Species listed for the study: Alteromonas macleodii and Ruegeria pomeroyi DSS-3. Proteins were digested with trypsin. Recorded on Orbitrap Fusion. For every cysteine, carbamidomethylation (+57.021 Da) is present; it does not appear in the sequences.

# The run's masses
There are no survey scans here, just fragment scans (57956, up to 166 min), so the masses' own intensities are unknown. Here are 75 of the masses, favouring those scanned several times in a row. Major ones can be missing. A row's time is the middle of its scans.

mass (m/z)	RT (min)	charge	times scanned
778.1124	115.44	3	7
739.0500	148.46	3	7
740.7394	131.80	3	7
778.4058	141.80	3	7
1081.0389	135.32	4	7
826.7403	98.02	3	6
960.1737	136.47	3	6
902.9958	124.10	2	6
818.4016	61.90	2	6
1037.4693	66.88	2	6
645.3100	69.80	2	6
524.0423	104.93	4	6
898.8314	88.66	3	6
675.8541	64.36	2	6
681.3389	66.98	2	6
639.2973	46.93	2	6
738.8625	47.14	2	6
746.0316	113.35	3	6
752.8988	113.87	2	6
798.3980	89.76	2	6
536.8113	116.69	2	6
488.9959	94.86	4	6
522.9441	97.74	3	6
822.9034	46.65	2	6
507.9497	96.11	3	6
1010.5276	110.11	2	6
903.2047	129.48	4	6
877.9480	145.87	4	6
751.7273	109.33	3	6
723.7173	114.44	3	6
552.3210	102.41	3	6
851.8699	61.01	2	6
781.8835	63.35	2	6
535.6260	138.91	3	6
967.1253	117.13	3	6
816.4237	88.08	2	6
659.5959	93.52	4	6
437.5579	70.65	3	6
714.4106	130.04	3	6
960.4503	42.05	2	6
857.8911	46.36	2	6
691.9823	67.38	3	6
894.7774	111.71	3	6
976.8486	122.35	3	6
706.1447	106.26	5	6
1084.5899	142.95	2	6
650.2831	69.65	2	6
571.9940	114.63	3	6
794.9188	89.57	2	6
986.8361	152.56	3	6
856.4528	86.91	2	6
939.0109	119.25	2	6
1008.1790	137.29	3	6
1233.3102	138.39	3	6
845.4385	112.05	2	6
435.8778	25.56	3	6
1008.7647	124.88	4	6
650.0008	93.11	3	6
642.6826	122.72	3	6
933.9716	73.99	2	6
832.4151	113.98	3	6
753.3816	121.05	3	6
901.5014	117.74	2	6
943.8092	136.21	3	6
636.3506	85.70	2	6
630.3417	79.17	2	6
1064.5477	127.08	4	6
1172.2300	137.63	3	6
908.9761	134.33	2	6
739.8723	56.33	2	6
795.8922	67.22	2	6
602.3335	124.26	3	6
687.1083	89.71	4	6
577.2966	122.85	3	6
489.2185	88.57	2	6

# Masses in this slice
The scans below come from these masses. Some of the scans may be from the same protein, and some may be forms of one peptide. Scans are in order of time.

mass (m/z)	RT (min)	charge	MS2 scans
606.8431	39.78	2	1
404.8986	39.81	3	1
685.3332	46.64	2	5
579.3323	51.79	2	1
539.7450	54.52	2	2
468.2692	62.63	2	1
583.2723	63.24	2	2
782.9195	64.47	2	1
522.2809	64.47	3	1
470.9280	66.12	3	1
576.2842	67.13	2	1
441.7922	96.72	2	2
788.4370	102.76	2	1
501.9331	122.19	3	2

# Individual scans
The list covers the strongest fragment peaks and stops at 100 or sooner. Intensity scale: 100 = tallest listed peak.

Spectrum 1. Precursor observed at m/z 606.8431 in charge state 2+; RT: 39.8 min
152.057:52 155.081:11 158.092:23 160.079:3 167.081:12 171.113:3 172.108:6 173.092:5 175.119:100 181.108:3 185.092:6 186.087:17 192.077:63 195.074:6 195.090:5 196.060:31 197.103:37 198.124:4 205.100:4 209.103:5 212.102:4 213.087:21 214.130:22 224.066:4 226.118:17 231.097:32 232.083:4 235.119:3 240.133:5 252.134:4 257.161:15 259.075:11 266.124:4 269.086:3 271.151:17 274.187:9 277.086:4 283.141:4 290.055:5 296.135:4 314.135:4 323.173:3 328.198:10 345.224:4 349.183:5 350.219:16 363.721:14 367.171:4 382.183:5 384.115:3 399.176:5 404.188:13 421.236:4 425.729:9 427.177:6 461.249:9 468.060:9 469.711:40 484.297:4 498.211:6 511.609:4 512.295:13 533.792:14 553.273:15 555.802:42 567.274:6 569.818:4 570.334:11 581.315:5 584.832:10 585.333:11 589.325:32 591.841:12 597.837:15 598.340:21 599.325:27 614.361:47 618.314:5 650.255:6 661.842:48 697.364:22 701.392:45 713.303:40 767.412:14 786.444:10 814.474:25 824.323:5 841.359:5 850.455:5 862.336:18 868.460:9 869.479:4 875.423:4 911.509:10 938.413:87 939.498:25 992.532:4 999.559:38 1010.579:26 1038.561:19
Sequence: GRGQLSPATAVR (0.99)
Protein: Enoyl-CoA hydratase/isomerase/3-hydroxyacyl-CoA dehydrogenase (SPO0772, Q5LVD0)
Ion assignments: 158.092 is y1-NH3; 175.119 is y1; 197.103 is b2-NH3; 214.130 is b2; 257.161 is y2-NH3; 271.151 is b3; 274.187 is y2; 328.198 is y3-NH3; 345.224 is y3; 382.183 is b4-NH3; 425.729 is b9-H2O++; 461.249 is b10-H2O++; 484.297 is a5; 512.295 is b5; 569.818 is y11-NH3++; 581.315 is b6-H2O; 597.837 is precursor-H2O++; 598.340 is precursor-H2O++ iso1; 599.325 is b6; 614.361 is y6; 701.392 is y7; 767.412 is b8; 814.474 is y8; 850.455 is b9-H2O; 868.460 is b9; 911.509 is a10; 939.498 is b10; 999.559 is y10; 1038.561 is b11
Likely co-fragmented peptide: EM[Oxidation]PQCGFSSR, charge 2, m/z 607.75; its peaks: 277.086 is b2; 349.183 is y3; 553.273 is y5; 713.303 is y6; 841.359 is y7; 938.413 is y8

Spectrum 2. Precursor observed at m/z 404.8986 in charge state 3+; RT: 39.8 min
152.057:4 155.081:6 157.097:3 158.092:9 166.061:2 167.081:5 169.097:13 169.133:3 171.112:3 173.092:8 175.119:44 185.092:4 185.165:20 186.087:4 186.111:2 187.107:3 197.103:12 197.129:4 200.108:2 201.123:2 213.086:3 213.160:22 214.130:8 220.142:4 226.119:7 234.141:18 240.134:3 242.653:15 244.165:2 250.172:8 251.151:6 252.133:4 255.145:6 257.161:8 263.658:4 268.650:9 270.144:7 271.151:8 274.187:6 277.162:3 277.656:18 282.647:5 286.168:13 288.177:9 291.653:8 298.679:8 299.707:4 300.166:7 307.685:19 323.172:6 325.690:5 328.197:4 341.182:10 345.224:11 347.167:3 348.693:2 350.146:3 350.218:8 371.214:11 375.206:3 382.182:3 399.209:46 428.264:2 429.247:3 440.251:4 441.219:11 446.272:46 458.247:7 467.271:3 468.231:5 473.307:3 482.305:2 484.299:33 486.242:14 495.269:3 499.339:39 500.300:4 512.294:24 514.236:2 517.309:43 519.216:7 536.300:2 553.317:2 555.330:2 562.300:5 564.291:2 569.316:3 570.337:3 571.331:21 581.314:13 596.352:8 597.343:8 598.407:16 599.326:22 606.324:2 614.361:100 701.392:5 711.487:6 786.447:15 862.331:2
The same neutral mass as scan 1, at another charge and at about the same time. Recurring here: scan 1's b3, b5, b6, y1, y2, y3, y6 and y7.
Sequence: GRGQLSPATAVR (0.99)
Protein: Enoyl-CoA hydratase/isomerase/3-hydroxyacyl-CoA dehydrogenase (SPO0772, Q5LVD0)
Ion assignments: 155.081 is internal AT-H2O; 157.097 is internal SP-CO; 158.092 is y1-NH3; 167.081 is internal SP-H2O; 169.097 is internal PA; 171.112 is internal AV; 173.092 is internal AT; 175.119 is y1; 185.092 is internal SP; 186.087 is internal GQ; 197.103 is b2-NH3; 200.108 is b4++; 201.123 is internal LS; 214.130 is b2; 252.133 is internal PAT-H2O; 257.161 is y2-NH3; 270.144 is internal PAT; 271.151 is b3; 274.187 is y2; 291.653 is b6-NH3++; 298.679 is y6-H2O++; 300.166 is b6++; 307.685 is y6++; 328.197 is y3-NH3; 341.182 is internal PATA; 345.224 is y3; 348.693 is b7++; 371.214 is a4; 375.206 is b8-H2O++; 382.182 is b4-NH3; 399.209 is b4; 428.264 is y4-H2O; 429.247 is y4-NH3; 440.251 is internal PATAV; 446.272 is y4; 484.299 is a5; 495.269 is b5-NH3; 512.294 is b5; 517.309 is y5; 571.331 is a6; 581.314 is b6-H2O; 596.352 is y6-H2O; 599.326 is b6; 614.361 is y6; 701.392 is y7

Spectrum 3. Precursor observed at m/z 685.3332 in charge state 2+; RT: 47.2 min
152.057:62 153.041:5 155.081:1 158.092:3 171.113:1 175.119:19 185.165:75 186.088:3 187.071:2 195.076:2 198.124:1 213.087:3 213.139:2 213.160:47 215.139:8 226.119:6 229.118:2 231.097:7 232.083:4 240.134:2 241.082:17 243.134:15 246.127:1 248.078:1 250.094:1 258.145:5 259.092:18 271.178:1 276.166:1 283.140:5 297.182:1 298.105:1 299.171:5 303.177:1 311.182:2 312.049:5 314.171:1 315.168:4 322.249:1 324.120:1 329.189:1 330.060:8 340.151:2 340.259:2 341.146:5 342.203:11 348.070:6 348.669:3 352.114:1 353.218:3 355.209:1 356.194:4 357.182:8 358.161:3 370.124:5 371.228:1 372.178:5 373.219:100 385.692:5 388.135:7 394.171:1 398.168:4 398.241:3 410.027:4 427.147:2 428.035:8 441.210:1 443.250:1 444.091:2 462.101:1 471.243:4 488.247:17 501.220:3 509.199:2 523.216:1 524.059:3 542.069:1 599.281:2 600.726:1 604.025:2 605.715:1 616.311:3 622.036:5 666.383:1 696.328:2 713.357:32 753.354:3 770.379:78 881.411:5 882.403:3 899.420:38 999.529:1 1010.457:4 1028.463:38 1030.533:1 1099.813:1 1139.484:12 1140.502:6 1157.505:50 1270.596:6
Sequence: VLEEEGPQDPTR (0.99)
Protein: Transcriptional regulator, MarR family (SPO3689, Q5LM75)
Ion assignments: 155.081 is internal GP; 158.092 is y1-NH3; 175.119 is y1; 185.165 is a2; 187.071 is internal EG; 198.124 is internal PQ-CO; 213.087 is internal DP; 213.160 is b2; 215.139 is internal LE-CO; 226.119 is internal PQ; 231.097 is internal EE-CO; 241.082 is internal EE-H2O; 243.134 is internal LE; 259.092 is internal EE; 276.166 is y2; 283.140 is internal GPQ; 341.146 is internal PQD; 342.203 is b3; 348.669 is y6-NH3++; 355.209 is y3-H2O; 356.194 is y3-NH3; 357.182 is y6++; 370.124 is internal EEE-H2O; 372.178 is internal LEE; 373.219 is y3; 385.692 is y7++; 388.135 is internal EEE; 398.168 is internal GPQD; 441.210 is y8-H2O++; 443.250 is a4; 471.243 is b4; 488.247 is y4; 501.220 is internal LEEE; 599.281 is y5-NH3; 696.328 is y6-NH3; 713.357 is y6; 753.354 is y7-NH3; 770.379 is y7; 881.411 is y8-H2O; 899.420 is y8; 1010.457 is y9-H2O; 1028.463 is y9; 1139.484 is y10-H2O; 1157.505 is y10; 1270.596 is y11

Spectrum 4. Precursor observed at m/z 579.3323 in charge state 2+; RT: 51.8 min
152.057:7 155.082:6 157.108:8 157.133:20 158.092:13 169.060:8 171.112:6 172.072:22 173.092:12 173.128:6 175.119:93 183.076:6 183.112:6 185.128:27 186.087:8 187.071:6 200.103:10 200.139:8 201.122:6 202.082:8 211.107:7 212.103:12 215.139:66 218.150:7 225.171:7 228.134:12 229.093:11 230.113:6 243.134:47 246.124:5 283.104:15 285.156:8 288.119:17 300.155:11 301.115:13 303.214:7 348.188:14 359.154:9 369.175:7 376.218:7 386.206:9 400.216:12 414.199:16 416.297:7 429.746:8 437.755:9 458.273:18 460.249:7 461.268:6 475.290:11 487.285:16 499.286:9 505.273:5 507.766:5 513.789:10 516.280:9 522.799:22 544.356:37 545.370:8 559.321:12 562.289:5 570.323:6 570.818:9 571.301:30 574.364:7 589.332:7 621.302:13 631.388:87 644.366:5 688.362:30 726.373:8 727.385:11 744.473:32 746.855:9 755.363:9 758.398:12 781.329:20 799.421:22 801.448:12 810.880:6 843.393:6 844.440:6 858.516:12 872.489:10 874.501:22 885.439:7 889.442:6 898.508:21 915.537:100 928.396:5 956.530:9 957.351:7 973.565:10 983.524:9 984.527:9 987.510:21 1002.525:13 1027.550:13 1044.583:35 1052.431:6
Sequence: IEGNLSGALKR (0.90)
Protein: Enoyl-CoA hydratase/isomerase/3-hydroxyacyl-CoA dehydrogenase (SPO0772, Q5LVD0)
Ion assignments: 157.108 is y1-H2O; 157.133 is internal AL-CO; 158.092 is y1-NH3; 169.060 is internal EG-H2O; 172.072 is internal GN; 173.128 is internal LS-CO; 175.119 is y1; 183.112 is internal LS-H2O; 185.128 is internal AL; 187.071 is internal EG; 200.139 is internal NL-CO; 201.122 is internal LS; 215.139 is a2; 228.134 is internal NL; 243.134 is b2; 283.104 is internal EGN-H2O; 285.156 is internal GNL; 300.155 is b3; 301.115 is internal EGN; 303.214 is y2; 386.206 is a4; 414.199 is b4; 416.297 is y3; 458.273 is y9++; 513.789 is y10-H2O++; 522.799 is y10++; 544.356 is y5; 570.818 is precursor-NH3++; 631.388 is y6; 744.473 is y7; 858.516 is y8; 898.508 is y9-NH3; 915.537 is y9; 1027.550 is y10-NH3; 1044.583 is y10

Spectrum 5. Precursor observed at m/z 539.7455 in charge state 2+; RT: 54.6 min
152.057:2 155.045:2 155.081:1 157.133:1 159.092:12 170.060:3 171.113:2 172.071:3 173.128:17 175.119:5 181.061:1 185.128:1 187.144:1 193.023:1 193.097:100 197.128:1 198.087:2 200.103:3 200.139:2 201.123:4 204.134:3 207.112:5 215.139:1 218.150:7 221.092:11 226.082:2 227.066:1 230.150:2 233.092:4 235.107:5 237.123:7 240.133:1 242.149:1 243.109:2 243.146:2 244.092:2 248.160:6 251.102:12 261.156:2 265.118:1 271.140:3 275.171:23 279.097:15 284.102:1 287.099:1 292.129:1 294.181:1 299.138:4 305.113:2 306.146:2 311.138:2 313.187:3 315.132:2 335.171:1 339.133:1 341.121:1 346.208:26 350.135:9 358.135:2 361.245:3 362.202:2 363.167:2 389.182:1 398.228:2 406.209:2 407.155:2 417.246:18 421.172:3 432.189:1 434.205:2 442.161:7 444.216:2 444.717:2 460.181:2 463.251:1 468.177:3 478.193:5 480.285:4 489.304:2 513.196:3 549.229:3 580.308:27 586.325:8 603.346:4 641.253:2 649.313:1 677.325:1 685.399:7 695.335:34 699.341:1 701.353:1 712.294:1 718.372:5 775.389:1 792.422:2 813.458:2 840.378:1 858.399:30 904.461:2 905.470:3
Sequence: GYYDYAAGAK (0.99)
Protein: Enoyl-CoA hydratase/isomerase/3-hydroxyacyl-CoA dehydrogenase (SPO0772, Q5LVD0)
Ion assignments: 193.097 is a2; 200.103 is internal AAG; 200.139 is y2-H2O; 201.123 is y2-NH3; 207.112 is internal YA-CO; 218.150 is y2; 221.092 is b2; 235.107 is internal YA; 251.102 is internal YD-CO; 271.140 is internal AAGA; 275.171 is y3; 279.097 is internal YD; 306.146 is internal YAA; 346.208 is y4; 350.135 is internal DYA; 363.167 is internal YAAG; 417.246 is y5; 421.172 is internal DYAA; 442.161 is internal YYD; 513.196 is internal YDYA; 580.308 is y6; 677.325 is y7-H2O; 695.335 is y7; 858.399 is y8

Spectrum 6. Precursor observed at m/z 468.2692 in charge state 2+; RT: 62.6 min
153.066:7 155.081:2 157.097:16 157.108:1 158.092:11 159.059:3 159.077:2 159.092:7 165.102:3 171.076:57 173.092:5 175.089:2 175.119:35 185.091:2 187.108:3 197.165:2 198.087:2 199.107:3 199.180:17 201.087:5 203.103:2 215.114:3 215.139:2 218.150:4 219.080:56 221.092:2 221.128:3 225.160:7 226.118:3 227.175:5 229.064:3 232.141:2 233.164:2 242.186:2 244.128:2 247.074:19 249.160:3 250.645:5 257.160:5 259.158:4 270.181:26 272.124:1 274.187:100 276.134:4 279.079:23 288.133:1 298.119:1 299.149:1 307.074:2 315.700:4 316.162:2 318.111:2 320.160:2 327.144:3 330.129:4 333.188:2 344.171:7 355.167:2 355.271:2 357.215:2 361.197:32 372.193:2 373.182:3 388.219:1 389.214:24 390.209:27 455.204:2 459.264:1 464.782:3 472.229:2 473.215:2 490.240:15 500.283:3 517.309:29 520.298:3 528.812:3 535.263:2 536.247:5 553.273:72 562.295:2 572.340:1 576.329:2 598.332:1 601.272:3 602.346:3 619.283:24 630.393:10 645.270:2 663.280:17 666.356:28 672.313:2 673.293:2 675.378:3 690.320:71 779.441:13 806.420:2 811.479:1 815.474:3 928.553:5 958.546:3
Sequence: GVLIYGTGR (0.99)
Protein: Enoyl-CoA hydratase/isomerase/3-hydroxyacyl-CoA dehydrogenase (SPO0772, Q5LVD0)
Ion assignments: 157.097 is b2; 157.108 is y1-H2O; 158.092 is y1-NH3; 175.119 is y1; 215.114 is y2-NH3; 232.141 is y2; 242.186 is a3; 270.181 is b3; 316.162 is y3-NH3; 333.188 is y3; 373.182 is y4-NH3; 390.209 is y4; 459.264 is precursor-H2O++; 535.263 is y5-H2O; 536.247 is y5-NH3; 553.273 is y5; 666.356 is y6; 779.441 is y7
Likely co-fragmented peptide: DMAEEWR, charge 2, m/z 468.70; its peaks: 247.074 is b2; 318.111 is b3; 361.197 is y2; 490.240 is y3; 619.283 is y4; 690.320 is y5

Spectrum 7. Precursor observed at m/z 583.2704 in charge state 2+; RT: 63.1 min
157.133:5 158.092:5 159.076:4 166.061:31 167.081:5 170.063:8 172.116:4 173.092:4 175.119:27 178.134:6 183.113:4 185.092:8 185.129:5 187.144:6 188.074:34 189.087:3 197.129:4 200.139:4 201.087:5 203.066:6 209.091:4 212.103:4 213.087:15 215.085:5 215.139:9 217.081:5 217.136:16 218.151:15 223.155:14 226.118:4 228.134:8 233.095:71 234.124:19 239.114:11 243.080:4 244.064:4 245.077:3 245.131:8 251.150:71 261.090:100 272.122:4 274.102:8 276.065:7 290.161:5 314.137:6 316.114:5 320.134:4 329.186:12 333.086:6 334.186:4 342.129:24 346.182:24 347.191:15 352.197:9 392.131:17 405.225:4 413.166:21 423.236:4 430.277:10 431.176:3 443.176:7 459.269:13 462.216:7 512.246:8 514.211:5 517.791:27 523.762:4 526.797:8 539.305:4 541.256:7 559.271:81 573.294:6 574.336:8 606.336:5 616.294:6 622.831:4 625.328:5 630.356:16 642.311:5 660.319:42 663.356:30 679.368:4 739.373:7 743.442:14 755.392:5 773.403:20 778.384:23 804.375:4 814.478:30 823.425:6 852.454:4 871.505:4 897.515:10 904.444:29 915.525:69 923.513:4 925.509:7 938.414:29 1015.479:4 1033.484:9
Sequence: AGVCDGFIGNR (0.90)
Protein: Enoyl-CoA hydratase/isomerase/3-hydroxyacyl-CoA dehydrogenase (SPO0772, Q5LVD0)
Ion assignments: 158.092 is y1-NH3; 175.119 is y1; 200.139 is a3; 228.134 is b3; 346.182 is y3; 459.269 is y4; 606.336 is y5; 663.356 is y6; 778.384 is y7; 938.414 is y8
Likely co-fragmented peptide: MEMLTPDEAK, charge 2, m/z 582.77; its peaks: 218.151 is y2; 261.090 is b2; 347.191 is y3; 392.131 is b3; 462.216 is y4; 559.271 is y5; 660.319 is y6; 773.403 is y7; 904.444 is y8; 1033.484 is y9

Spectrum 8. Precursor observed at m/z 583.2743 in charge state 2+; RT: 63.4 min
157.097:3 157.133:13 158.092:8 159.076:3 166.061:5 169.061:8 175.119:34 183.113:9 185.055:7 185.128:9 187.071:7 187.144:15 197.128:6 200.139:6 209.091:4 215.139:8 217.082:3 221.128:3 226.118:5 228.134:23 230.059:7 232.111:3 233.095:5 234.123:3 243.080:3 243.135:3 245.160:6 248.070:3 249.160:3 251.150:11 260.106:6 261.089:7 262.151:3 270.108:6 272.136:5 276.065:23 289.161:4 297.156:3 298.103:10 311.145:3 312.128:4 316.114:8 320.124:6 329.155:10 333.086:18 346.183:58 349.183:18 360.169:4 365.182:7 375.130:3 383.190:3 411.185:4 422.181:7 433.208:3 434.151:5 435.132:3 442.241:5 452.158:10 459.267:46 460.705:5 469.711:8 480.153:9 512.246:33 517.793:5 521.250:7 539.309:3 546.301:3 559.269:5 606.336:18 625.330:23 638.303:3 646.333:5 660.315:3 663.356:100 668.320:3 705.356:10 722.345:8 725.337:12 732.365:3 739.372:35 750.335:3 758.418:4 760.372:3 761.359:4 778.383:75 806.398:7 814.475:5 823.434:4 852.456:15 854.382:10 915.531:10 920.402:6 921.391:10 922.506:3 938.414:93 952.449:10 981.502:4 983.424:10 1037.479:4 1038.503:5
The same precursor as scan 7 and at about the same time. Shared peaks include that scan's b3, y1, y3, y4, y5, y6, y7 and y8.
Sequence: AGVCDGFIGNR (0.99)
Protein: Enoyl-CoA hydratase/isomerase/3-hydroxyacyl-CoA dehydrogenase (SPO0772, Q5LVD0)
Ion assignments: 157.097 is internal GV; 158.092 is y1-NH3; 175.119 is y1; 200.139 is a3; 228.134 is b3; 232.111 is internal VC-CO; 248.070 is internal CD-CO; 260.106 is internal VC; 272.136 is y2-NH3; 276.065 is internal CD; 289.161 is y2; 320.124 is internal DGF; 329.155 is y3-NH3; 333.086 is internal CDG; 346.183 is y3; 375.130 is internal VCD; 433.208 is internal DGFI; 442.241 is y4-NH3; 459.267 is y4; 460.705 is y8-H2O++; 469.711 is y8++; 480.153 is internal CDGF; 606.336 is y5; 646.333 is y6-NH3; 663.356 is y6; 760.372 is y7-H2O; 761.359 is y7-NH3; 778.383 is y7; 920.402 is y8-H2O; 921.391 is y8-NH3; 938.414 is y8; 1037.479 is y9

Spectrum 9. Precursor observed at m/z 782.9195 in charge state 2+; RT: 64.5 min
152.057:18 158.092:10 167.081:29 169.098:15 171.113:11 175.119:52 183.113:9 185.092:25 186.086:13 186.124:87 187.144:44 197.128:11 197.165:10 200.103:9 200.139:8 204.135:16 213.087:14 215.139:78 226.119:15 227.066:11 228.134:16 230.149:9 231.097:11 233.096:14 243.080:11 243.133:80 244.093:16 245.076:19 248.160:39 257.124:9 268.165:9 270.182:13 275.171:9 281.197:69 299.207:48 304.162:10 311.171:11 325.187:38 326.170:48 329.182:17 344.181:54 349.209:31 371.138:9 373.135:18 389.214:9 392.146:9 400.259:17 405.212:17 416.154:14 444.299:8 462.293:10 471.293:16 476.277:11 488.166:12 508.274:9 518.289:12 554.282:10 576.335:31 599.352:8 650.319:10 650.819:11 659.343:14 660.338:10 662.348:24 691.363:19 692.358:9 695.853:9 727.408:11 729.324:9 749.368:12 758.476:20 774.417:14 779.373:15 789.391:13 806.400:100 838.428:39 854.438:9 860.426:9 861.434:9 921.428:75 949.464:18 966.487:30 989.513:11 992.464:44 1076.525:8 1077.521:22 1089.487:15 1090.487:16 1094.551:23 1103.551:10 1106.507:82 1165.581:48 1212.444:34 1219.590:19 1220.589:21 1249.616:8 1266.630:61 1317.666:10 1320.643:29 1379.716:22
Sequence: GKLTAQQFDNLTTK (0.99)
Protein: Enoyl-CoA hydratase/isomerase/3-hydroxyacyl-CoA dehydrogenase (SPO0772, Q5LVD0)
Ion assignments: 169.098 is b2-NH3; 186.124 is b2; 230.149 is y2-H2O; 248.160 is y2; 281.197 is b3-H2O; 299.207 is b3; 311.171 is internal NLT-H2O; 329.182 is internal NLT; 349.209 is y3; 400.259 is b4; 462.293 is y4; 471.293 is b5; 576.335 is y5; 599.352 is b6; 659.343 is b12++; 691.363 is y6; 727.408 is b7; 838.428 is y7; 949.464 is y8-NH3; 966.487 is y8; 989.513 is b9; 1076.525 is y9-H2O; 1077.521 is y9-NH3; 1094.551 is y9; 1103.551 is b10; 1165.581 is y10; 1249.616 is y11-NH3; 1266.630 is y11; 1317.666 is b12; 1379.716 is y12
Likely co-fragmented peptide: IETLNADGSGSLTER, charge 2, m/z 781.89; its peaks: 175.119 is y1; 243.133 is b2; 304.162 is y2; 344.181 is b3; 405.212 is y3; 662.348 is y6; 806.400 is y8; 921.428 is y9; 992.464 is y10; 1106.507 is y11; 1219.590 is y12; 1320.643 is y13

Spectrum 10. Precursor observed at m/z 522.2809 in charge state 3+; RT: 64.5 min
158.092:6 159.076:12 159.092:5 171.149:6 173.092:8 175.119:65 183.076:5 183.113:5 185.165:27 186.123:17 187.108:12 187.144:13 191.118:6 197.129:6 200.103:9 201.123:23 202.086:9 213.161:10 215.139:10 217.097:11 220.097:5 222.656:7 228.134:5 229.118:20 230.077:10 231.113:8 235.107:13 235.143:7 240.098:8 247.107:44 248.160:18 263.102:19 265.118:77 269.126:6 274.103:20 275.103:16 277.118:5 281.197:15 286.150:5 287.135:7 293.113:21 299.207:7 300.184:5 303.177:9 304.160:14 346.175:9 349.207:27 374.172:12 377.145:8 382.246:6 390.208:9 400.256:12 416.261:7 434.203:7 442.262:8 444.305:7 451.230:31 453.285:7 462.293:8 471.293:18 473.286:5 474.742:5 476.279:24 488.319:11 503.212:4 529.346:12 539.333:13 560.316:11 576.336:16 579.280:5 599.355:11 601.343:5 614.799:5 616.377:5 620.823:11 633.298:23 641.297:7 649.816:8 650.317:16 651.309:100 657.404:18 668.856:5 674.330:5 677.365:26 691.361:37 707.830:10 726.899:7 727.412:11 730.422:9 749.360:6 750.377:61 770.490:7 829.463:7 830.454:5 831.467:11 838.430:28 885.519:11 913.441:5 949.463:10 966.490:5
The same neutral mass as scan 9, in a different charge state and at about the same time. Shared peaks include scan 9's b7, y2, y3, y4, y5, y6, y7 and y8.
Sequence: GKLTAQQFDNLTTK (0.99)
Protein: Enoyl-CoA hydratase/isomerase/3-hydroxyacyl-CoA dehydrogenase (SPO0772, Q5LVD0)
Ion assignments: 186.123 is b2; 248.160 is y2; 281.197 is b3-H2O; 299.207 is b3; 349.207 is y3; 382.246 is b4-H2O; 400.256 is b4; 453.285 is b5-H2O; 462.293 is y4; 471.293 is b5; 474.742 is y8-H2O++; 576.336 is y5; 599.355 is b6; 674.330 is y6-NH3; 691.361 is y6; 727.412 is b7; 838.430 is y7; 949.463 is y8-NH3; 966.490 is y8
Likely co-fragmented peptide: SADIQLIQR, charge 2, m/z 522.30; its peaks: 159.076 is b2; 175.119 is y1; 274.103 is b3; 303.177 is y2; 416.261 is y3; 529.346 is y4; 657.404 is y5; 770.490 is y6; 885.519 is y7

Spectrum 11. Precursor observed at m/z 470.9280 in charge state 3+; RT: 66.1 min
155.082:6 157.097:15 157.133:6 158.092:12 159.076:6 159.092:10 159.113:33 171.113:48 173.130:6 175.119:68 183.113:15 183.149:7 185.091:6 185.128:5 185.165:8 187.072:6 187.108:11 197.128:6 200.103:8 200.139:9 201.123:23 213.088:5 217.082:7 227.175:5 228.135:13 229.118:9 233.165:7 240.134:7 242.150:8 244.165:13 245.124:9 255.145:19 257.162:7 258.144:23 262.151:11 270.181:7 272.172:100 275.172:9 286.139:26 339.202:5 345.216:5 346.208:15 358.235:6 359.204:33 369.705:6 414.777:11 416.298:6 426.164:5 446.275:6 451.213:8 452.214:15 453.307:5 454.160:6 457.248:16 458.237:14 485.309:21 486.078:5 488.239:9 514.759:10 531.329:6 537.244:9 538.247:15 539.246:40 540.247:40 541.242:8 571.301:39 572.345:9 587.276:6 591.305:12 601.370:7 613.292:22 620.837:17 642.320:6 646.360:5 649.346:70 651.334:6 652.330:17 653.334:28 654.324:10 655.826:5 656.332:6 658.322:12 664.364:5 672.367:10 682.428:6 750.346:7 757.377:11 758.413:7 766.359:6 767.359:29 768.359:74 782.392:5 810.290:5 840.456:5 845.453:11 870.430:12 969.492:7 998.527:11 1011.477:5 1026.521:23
Sequence: LGVIDRVAEGEPR (0.99)
Protein: Enoyl-CoA hydratase/isomerase/3-hydroxyacyl-CoA dehydrogenase (SPO0772, Q5LVD0)
Ion assignments: 158.092 is y1-NH3; 171.113 is b2; 175.119 is y1; 255.145 is y2-NH3; 270.181 is b3; 272.172 is y2; 457.248 is y8++; 458.237 is y4; 514.759 is y9++; 571.301 is y10++; 587.276 is y5; 620.837 is y11++; 649.346 is y12++; 757.377 is y7; 1011.477 is y9-NH3

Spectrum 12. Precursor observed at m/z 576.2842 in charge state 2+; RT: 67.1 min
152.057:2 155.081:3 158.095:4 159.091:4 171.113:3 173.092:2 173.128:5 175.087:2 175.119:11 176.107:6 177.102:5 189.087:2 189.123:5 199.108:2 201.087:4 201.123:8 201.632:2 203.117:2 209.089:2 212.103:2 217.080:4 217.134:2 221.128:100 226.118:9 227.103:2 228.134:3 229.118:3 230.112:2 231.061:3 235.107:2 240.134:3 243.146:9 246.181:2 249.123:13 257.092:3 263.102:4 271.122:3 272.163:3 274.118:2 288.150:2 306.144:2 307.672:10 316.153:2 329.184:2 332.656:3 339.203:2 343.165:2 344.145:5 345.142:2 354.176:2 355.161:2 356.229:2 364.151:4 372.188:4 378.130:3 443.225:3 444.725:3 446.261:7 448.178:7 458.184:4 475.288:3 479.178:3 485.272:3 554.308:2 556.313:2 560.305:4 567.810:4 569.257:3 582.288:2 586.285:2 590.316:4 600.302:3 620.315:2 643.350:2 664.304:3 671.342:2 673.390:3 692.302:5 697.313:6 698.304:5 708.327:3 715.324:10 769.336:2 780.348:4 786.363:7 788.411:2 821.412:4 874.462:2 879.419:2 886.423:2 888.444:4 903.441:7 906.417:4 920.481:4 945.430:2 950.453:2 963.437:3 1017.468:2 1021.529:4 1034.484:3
Sequence: TFDDLNKEAV (0.99)
Protein: Enoyl-CoA hydratase/isomerase/3-hydroxyacyl-CoA dehydrogenase (SPO0772, Q5LVD0)
Ion assignments: 171.113 is y2-H2O; 189.123 is y2; 221.128 is a2; 249.123 is b2; 329.184 is internal KEA; 343.165 is internal DLN; 344.145 is internal DDL; 354.176 is internal NKE-H2O; 356.229 is internal LNK; 364.151 is b3; 372.188 is internal NKE; 378.130 is internal FDD; 443.225 is y8-H2O++; 446.261 is y4; 479.178 is b4; 485.272 is internal LNKE; 560.305 is y5; 673.390 is y6; 788.411 is y7; 886.423 is y8-NH3; 903.441 is y8; 945.430 is b8-H2O; 963.437 is b8; 1034.484 is b9

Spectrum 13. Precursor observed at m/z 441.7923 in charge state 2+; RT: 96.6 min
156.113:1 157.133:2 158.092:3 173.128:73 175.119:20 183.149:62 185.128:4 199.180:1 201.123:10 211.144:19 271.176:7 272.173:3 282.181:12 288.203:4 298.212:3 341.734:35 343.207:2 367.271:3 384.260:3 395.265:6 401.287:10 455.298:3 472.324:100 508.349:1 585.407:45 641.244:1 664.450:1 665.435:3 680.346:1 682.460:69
Sequence: SLPIALLR (0.99)
Protein: Transcriptional regulator, MarR family (SPO3689, Q5LM75)
Ion assignments: 157.133 is internal IA-CO; 158.092 is y1-NH3; 173.128 is a2; 175.119 is y1; 183.149 is internal LP-CO; 185.128 is internal IA; 201.123 is b2; 211.144 is internal LP; 271.176 is y2-NH3; 282.181 is internal PIA; 288.203 is y2; 298.212 is internal IAL; 341.734 is y6++; 384.260 is y3-NH3; 395.265 is internal LPIA; 401.287 is y3; 455.298 is y4-NH3; 472.324 is y4; 508.349 is internal PIALL; 585.407 is y5; 665.435 is y6-NH3; 682.460 is y6

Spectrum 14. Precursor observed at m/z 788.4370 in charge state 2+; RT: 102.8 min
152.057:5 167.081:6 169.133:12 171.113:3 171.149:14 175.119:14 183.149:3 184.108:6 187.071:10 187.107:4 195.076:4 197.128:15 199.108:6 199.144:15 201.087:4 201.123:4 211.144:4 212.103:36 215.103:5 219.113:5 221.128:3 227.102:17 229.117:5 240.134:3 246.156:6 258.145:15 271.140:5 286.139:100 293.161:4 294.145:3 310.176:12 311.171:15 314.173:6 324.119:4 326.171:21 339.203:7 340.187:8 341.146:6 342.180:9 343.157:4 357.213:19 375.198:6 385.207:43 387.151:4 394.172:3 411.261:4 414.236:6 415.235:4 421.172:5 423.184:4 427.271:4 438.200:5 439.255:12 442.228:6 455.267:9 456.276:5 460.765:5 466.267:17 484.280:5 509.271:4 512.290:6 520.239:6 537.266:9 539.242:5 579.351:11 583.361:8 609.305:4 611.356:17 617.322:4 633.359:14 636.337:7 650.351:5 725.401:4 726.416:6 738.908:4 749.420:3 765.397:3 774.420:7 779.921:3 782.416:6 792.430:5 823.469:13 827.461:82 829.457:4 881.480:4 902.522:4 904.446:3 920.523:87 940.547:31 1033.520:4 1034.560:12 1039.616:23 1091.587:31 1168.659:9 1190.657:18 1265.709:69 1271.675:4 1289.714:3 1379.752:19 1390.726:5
Sequence: VPNPEVLPLIEAER (0.99)
Protein: Enoyl-CoA hydratase/isomerase/3-hydroxyacyl-CoA dehydrogenase (SPO0772, Q5LVD0)
Ion assignments: 169.133 is a2; 175.119 is y1; 197.128 is b2; 293.161 is b3-H2O; 294.145 is b3-NH3; 311.171 is b3; 314.173 is internal IEA; 326.171 is internal PEV; 341.146 is internal NPE; 375.198 is y3; 414.236 is y7++; 438.200 is internal PNPE; 439.255 is internal PEVL; 509.271 is a5; 520.239 is b5-NH3; 537.266 is b5; 617.322 is y5; 633.359 is y11++; 636.337 is b6; 650.351 is internal PNPEVL; 738.908 is y13++; 749.420 is b7; 779.921 is precursor-NH3++; 827.461 is y7; 940.547 is y8; 1039.616 is y9; 1168.659 is y10; 1265.709 is y11; 1379.752 is y12
Likely co-fragmented peptide: ADVVVGNPPFLGVYK, charge 2, m/z 787.93; its peaks: 187.071 is b2; 286.139 is b3; 310.176 is y2; 385.207 is b4; 466.267 is y4; 484.280 is b5; 579.351 is y5; 726.416 is y6; 823.469 is y7; 920.523 is y8; 1034.560 is y9; 1091.587 is y10; 1190.657 is y11

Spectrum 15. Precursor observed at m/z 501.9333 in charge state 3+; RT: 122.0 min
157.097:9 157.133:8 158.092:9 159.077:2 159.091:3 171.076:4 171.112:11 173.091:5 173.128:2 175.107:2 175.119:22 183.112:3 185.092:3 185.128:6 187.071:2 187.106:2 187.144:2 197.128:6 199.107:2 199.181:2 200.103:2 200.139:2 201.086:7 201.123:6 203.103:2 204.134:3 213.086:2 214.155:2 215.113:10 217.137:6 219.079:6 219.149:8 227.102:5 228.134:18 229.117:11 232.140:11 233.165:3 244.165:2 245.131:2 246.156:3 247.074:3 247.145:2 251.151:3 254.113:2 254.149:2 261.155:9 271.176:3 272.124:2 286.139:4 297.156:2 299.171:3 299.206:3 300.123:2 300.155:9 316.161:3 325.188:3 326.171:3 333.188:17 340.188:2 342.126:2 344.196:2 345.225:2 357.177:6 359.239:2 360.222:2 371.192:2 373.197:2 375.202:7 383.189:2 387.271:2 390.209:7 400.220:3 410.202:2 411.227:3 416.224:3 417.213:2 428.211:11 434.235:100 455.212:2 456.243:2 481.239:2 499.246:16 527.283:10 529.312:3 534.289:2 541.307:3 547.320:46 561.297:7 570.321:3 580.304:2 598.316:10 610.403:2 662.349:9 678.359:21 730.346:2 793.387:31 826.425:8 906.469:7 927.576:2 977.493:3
Sequence: VAGVEAALDMITTGR (0.99)
Protein: Enoyl-CoA hydratase/isomerase/3-hydroxyacyl-CoA dehydrogenase (SPO0772, Q5LVD0)
Ion assignments: 157.097 is internal GV; 157.133 is internal AL-CO; 158.092 is y1-NH3; 159.077 is internal TG; 171.112 is b2; 173.091 is internal EA-CO; 175.107 is internal TT-CO; 175.119 is y1; 185.092 is internal TT-H2O; 185.128 is internal AL; 200.139 is a3; 201.086 is internal EA; 201.123 is internal VE-CO; 203.103 is internal TT; 215.113 is y2-NH3; 217.137 is internal MI-CO; 219.079 is internal DM-CO; 228.134 is b3; 229.117 is internal VE; 232.140 is y2; 245.131 is internal MI; 247.074 is internal DM; 254.113 is internal EAA-H2O; 272.124 is internal EAA; 286.139 is internal GVE; 300.155 is internal VEA; 316.161 is y3-NH3; 333.188 is y3; 357.177 is internal AGVE; 371.192 is internal VEAA; 416.224 is y4-H2O; 417.213 is y4-NH3; 434.235 is y4; 456.243 is b5; 527.283 is b6; 529.312 is y5-H2O; 547.320 is y5; 570.321 is a7; 580.304 is b7-H2O; 598.316 is b7; 678.359 is y6; 793.387 is y7; 826.425 is b9; 906.469 is y8

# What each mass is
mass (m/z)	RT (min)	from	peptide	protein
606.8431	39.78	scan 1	GRGQLSPATAVR	Enoyl-CoA hydratase/isomerase/3-hydroxyacyl-CoA dehydrogenase (Q5LVD0)
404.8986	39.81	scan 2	GRGQLSPATAVR	Enoyl-CoA hydratase/isomerase/3-hydroxyacyl-CoA dehydrogenase (Q5LVD0)
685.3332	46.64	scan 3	VLEEEGPQDPTR	Transcriptional regulator, MarR family (Q5LM75)
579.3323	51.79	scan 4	IEGNLSGALKR	Enoyl-CoA hydratase/isomerase/3-hydroxyacyl-CoA dehydrogenase (Q5LVD0)
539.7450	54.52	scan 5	GYYDYAAGAK	Enoyl-CoA hydratase/isomerase/3-hydroxyacyl-CoA dehydrogenase (Q5LVD0)
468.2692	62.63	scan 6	GVLIYGTGR	Enoyl-CoA hydratase/isomerase/3-hydroxyacyl-CoA dehydrogenase (Q5LVD0)
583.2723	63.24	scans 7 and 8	AGVCDGFIGNR	Enoyl-CoA hydratase/isomerase/3-hydroxyacyl-CoA dehydrogenase (Q5LVD0)
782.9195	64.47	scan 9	GKLTAQQFDNLTTK	Enoyl-CoA hydratase/isomerase/3-hydroxyacyl-CoA dehydrogenase (Q5LVD0)
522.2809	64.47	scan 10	GKLTAQQFDNLTTK	Enoyl-CoA hydratase/isomerase/3-hydroxyacyl-CoA dehydrogenase (Q5LVD0)
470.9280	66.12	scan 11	LGVIDRVAEGEPR	Enoyl-CoA hydratase/isomerase/3-hydroxyacyl-CoA dehydrogenase (Q5LVD0)
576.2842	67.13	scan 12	TFDDLNKEAV	Enoyl-CoA hydratase/isomerase/3-hydroxyacyl-CoA dehydrogenase (Q5LVD0)
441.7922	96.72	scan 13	SLPIALLR	Transcriptional regulator, MarR family (Q5LM75)
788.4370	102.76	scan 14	VPNPEVLPLIEAER	Enoyl-CoA hydratase/isomerase/3-hydroxyacyl-CoA dehydrogenase (Q5LVD0)
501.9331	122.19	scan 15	VAGVEAALDMITTGR	Enoyl-CoA hydratase/isomerase/3-hydroxyacyl-CoA dehydrogenase (Q5LVD0)

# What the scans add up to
- Scans 1, 2, 4, 5, 6, 7, 8, 9, 10, 11, 12, 14 and 15: 10 peptides of Enoyl-CoA hydratase/isomerase/3-hydroxyacyl-CoA dehydrogenase (SPO0772, Q5LVD0). These scans cover residues 48-56, 142-156, 166-178, 220-231, 332-356, 468-478, 563-572, 575-588 and 689-698 of its 698 residues.
- Scans 3 and 13: 2 peptides of Transcriptional regulator, MarR family (SPO3689, Q5LM75). These scans cover residues 28-35 and 63-74 of its 162 residues.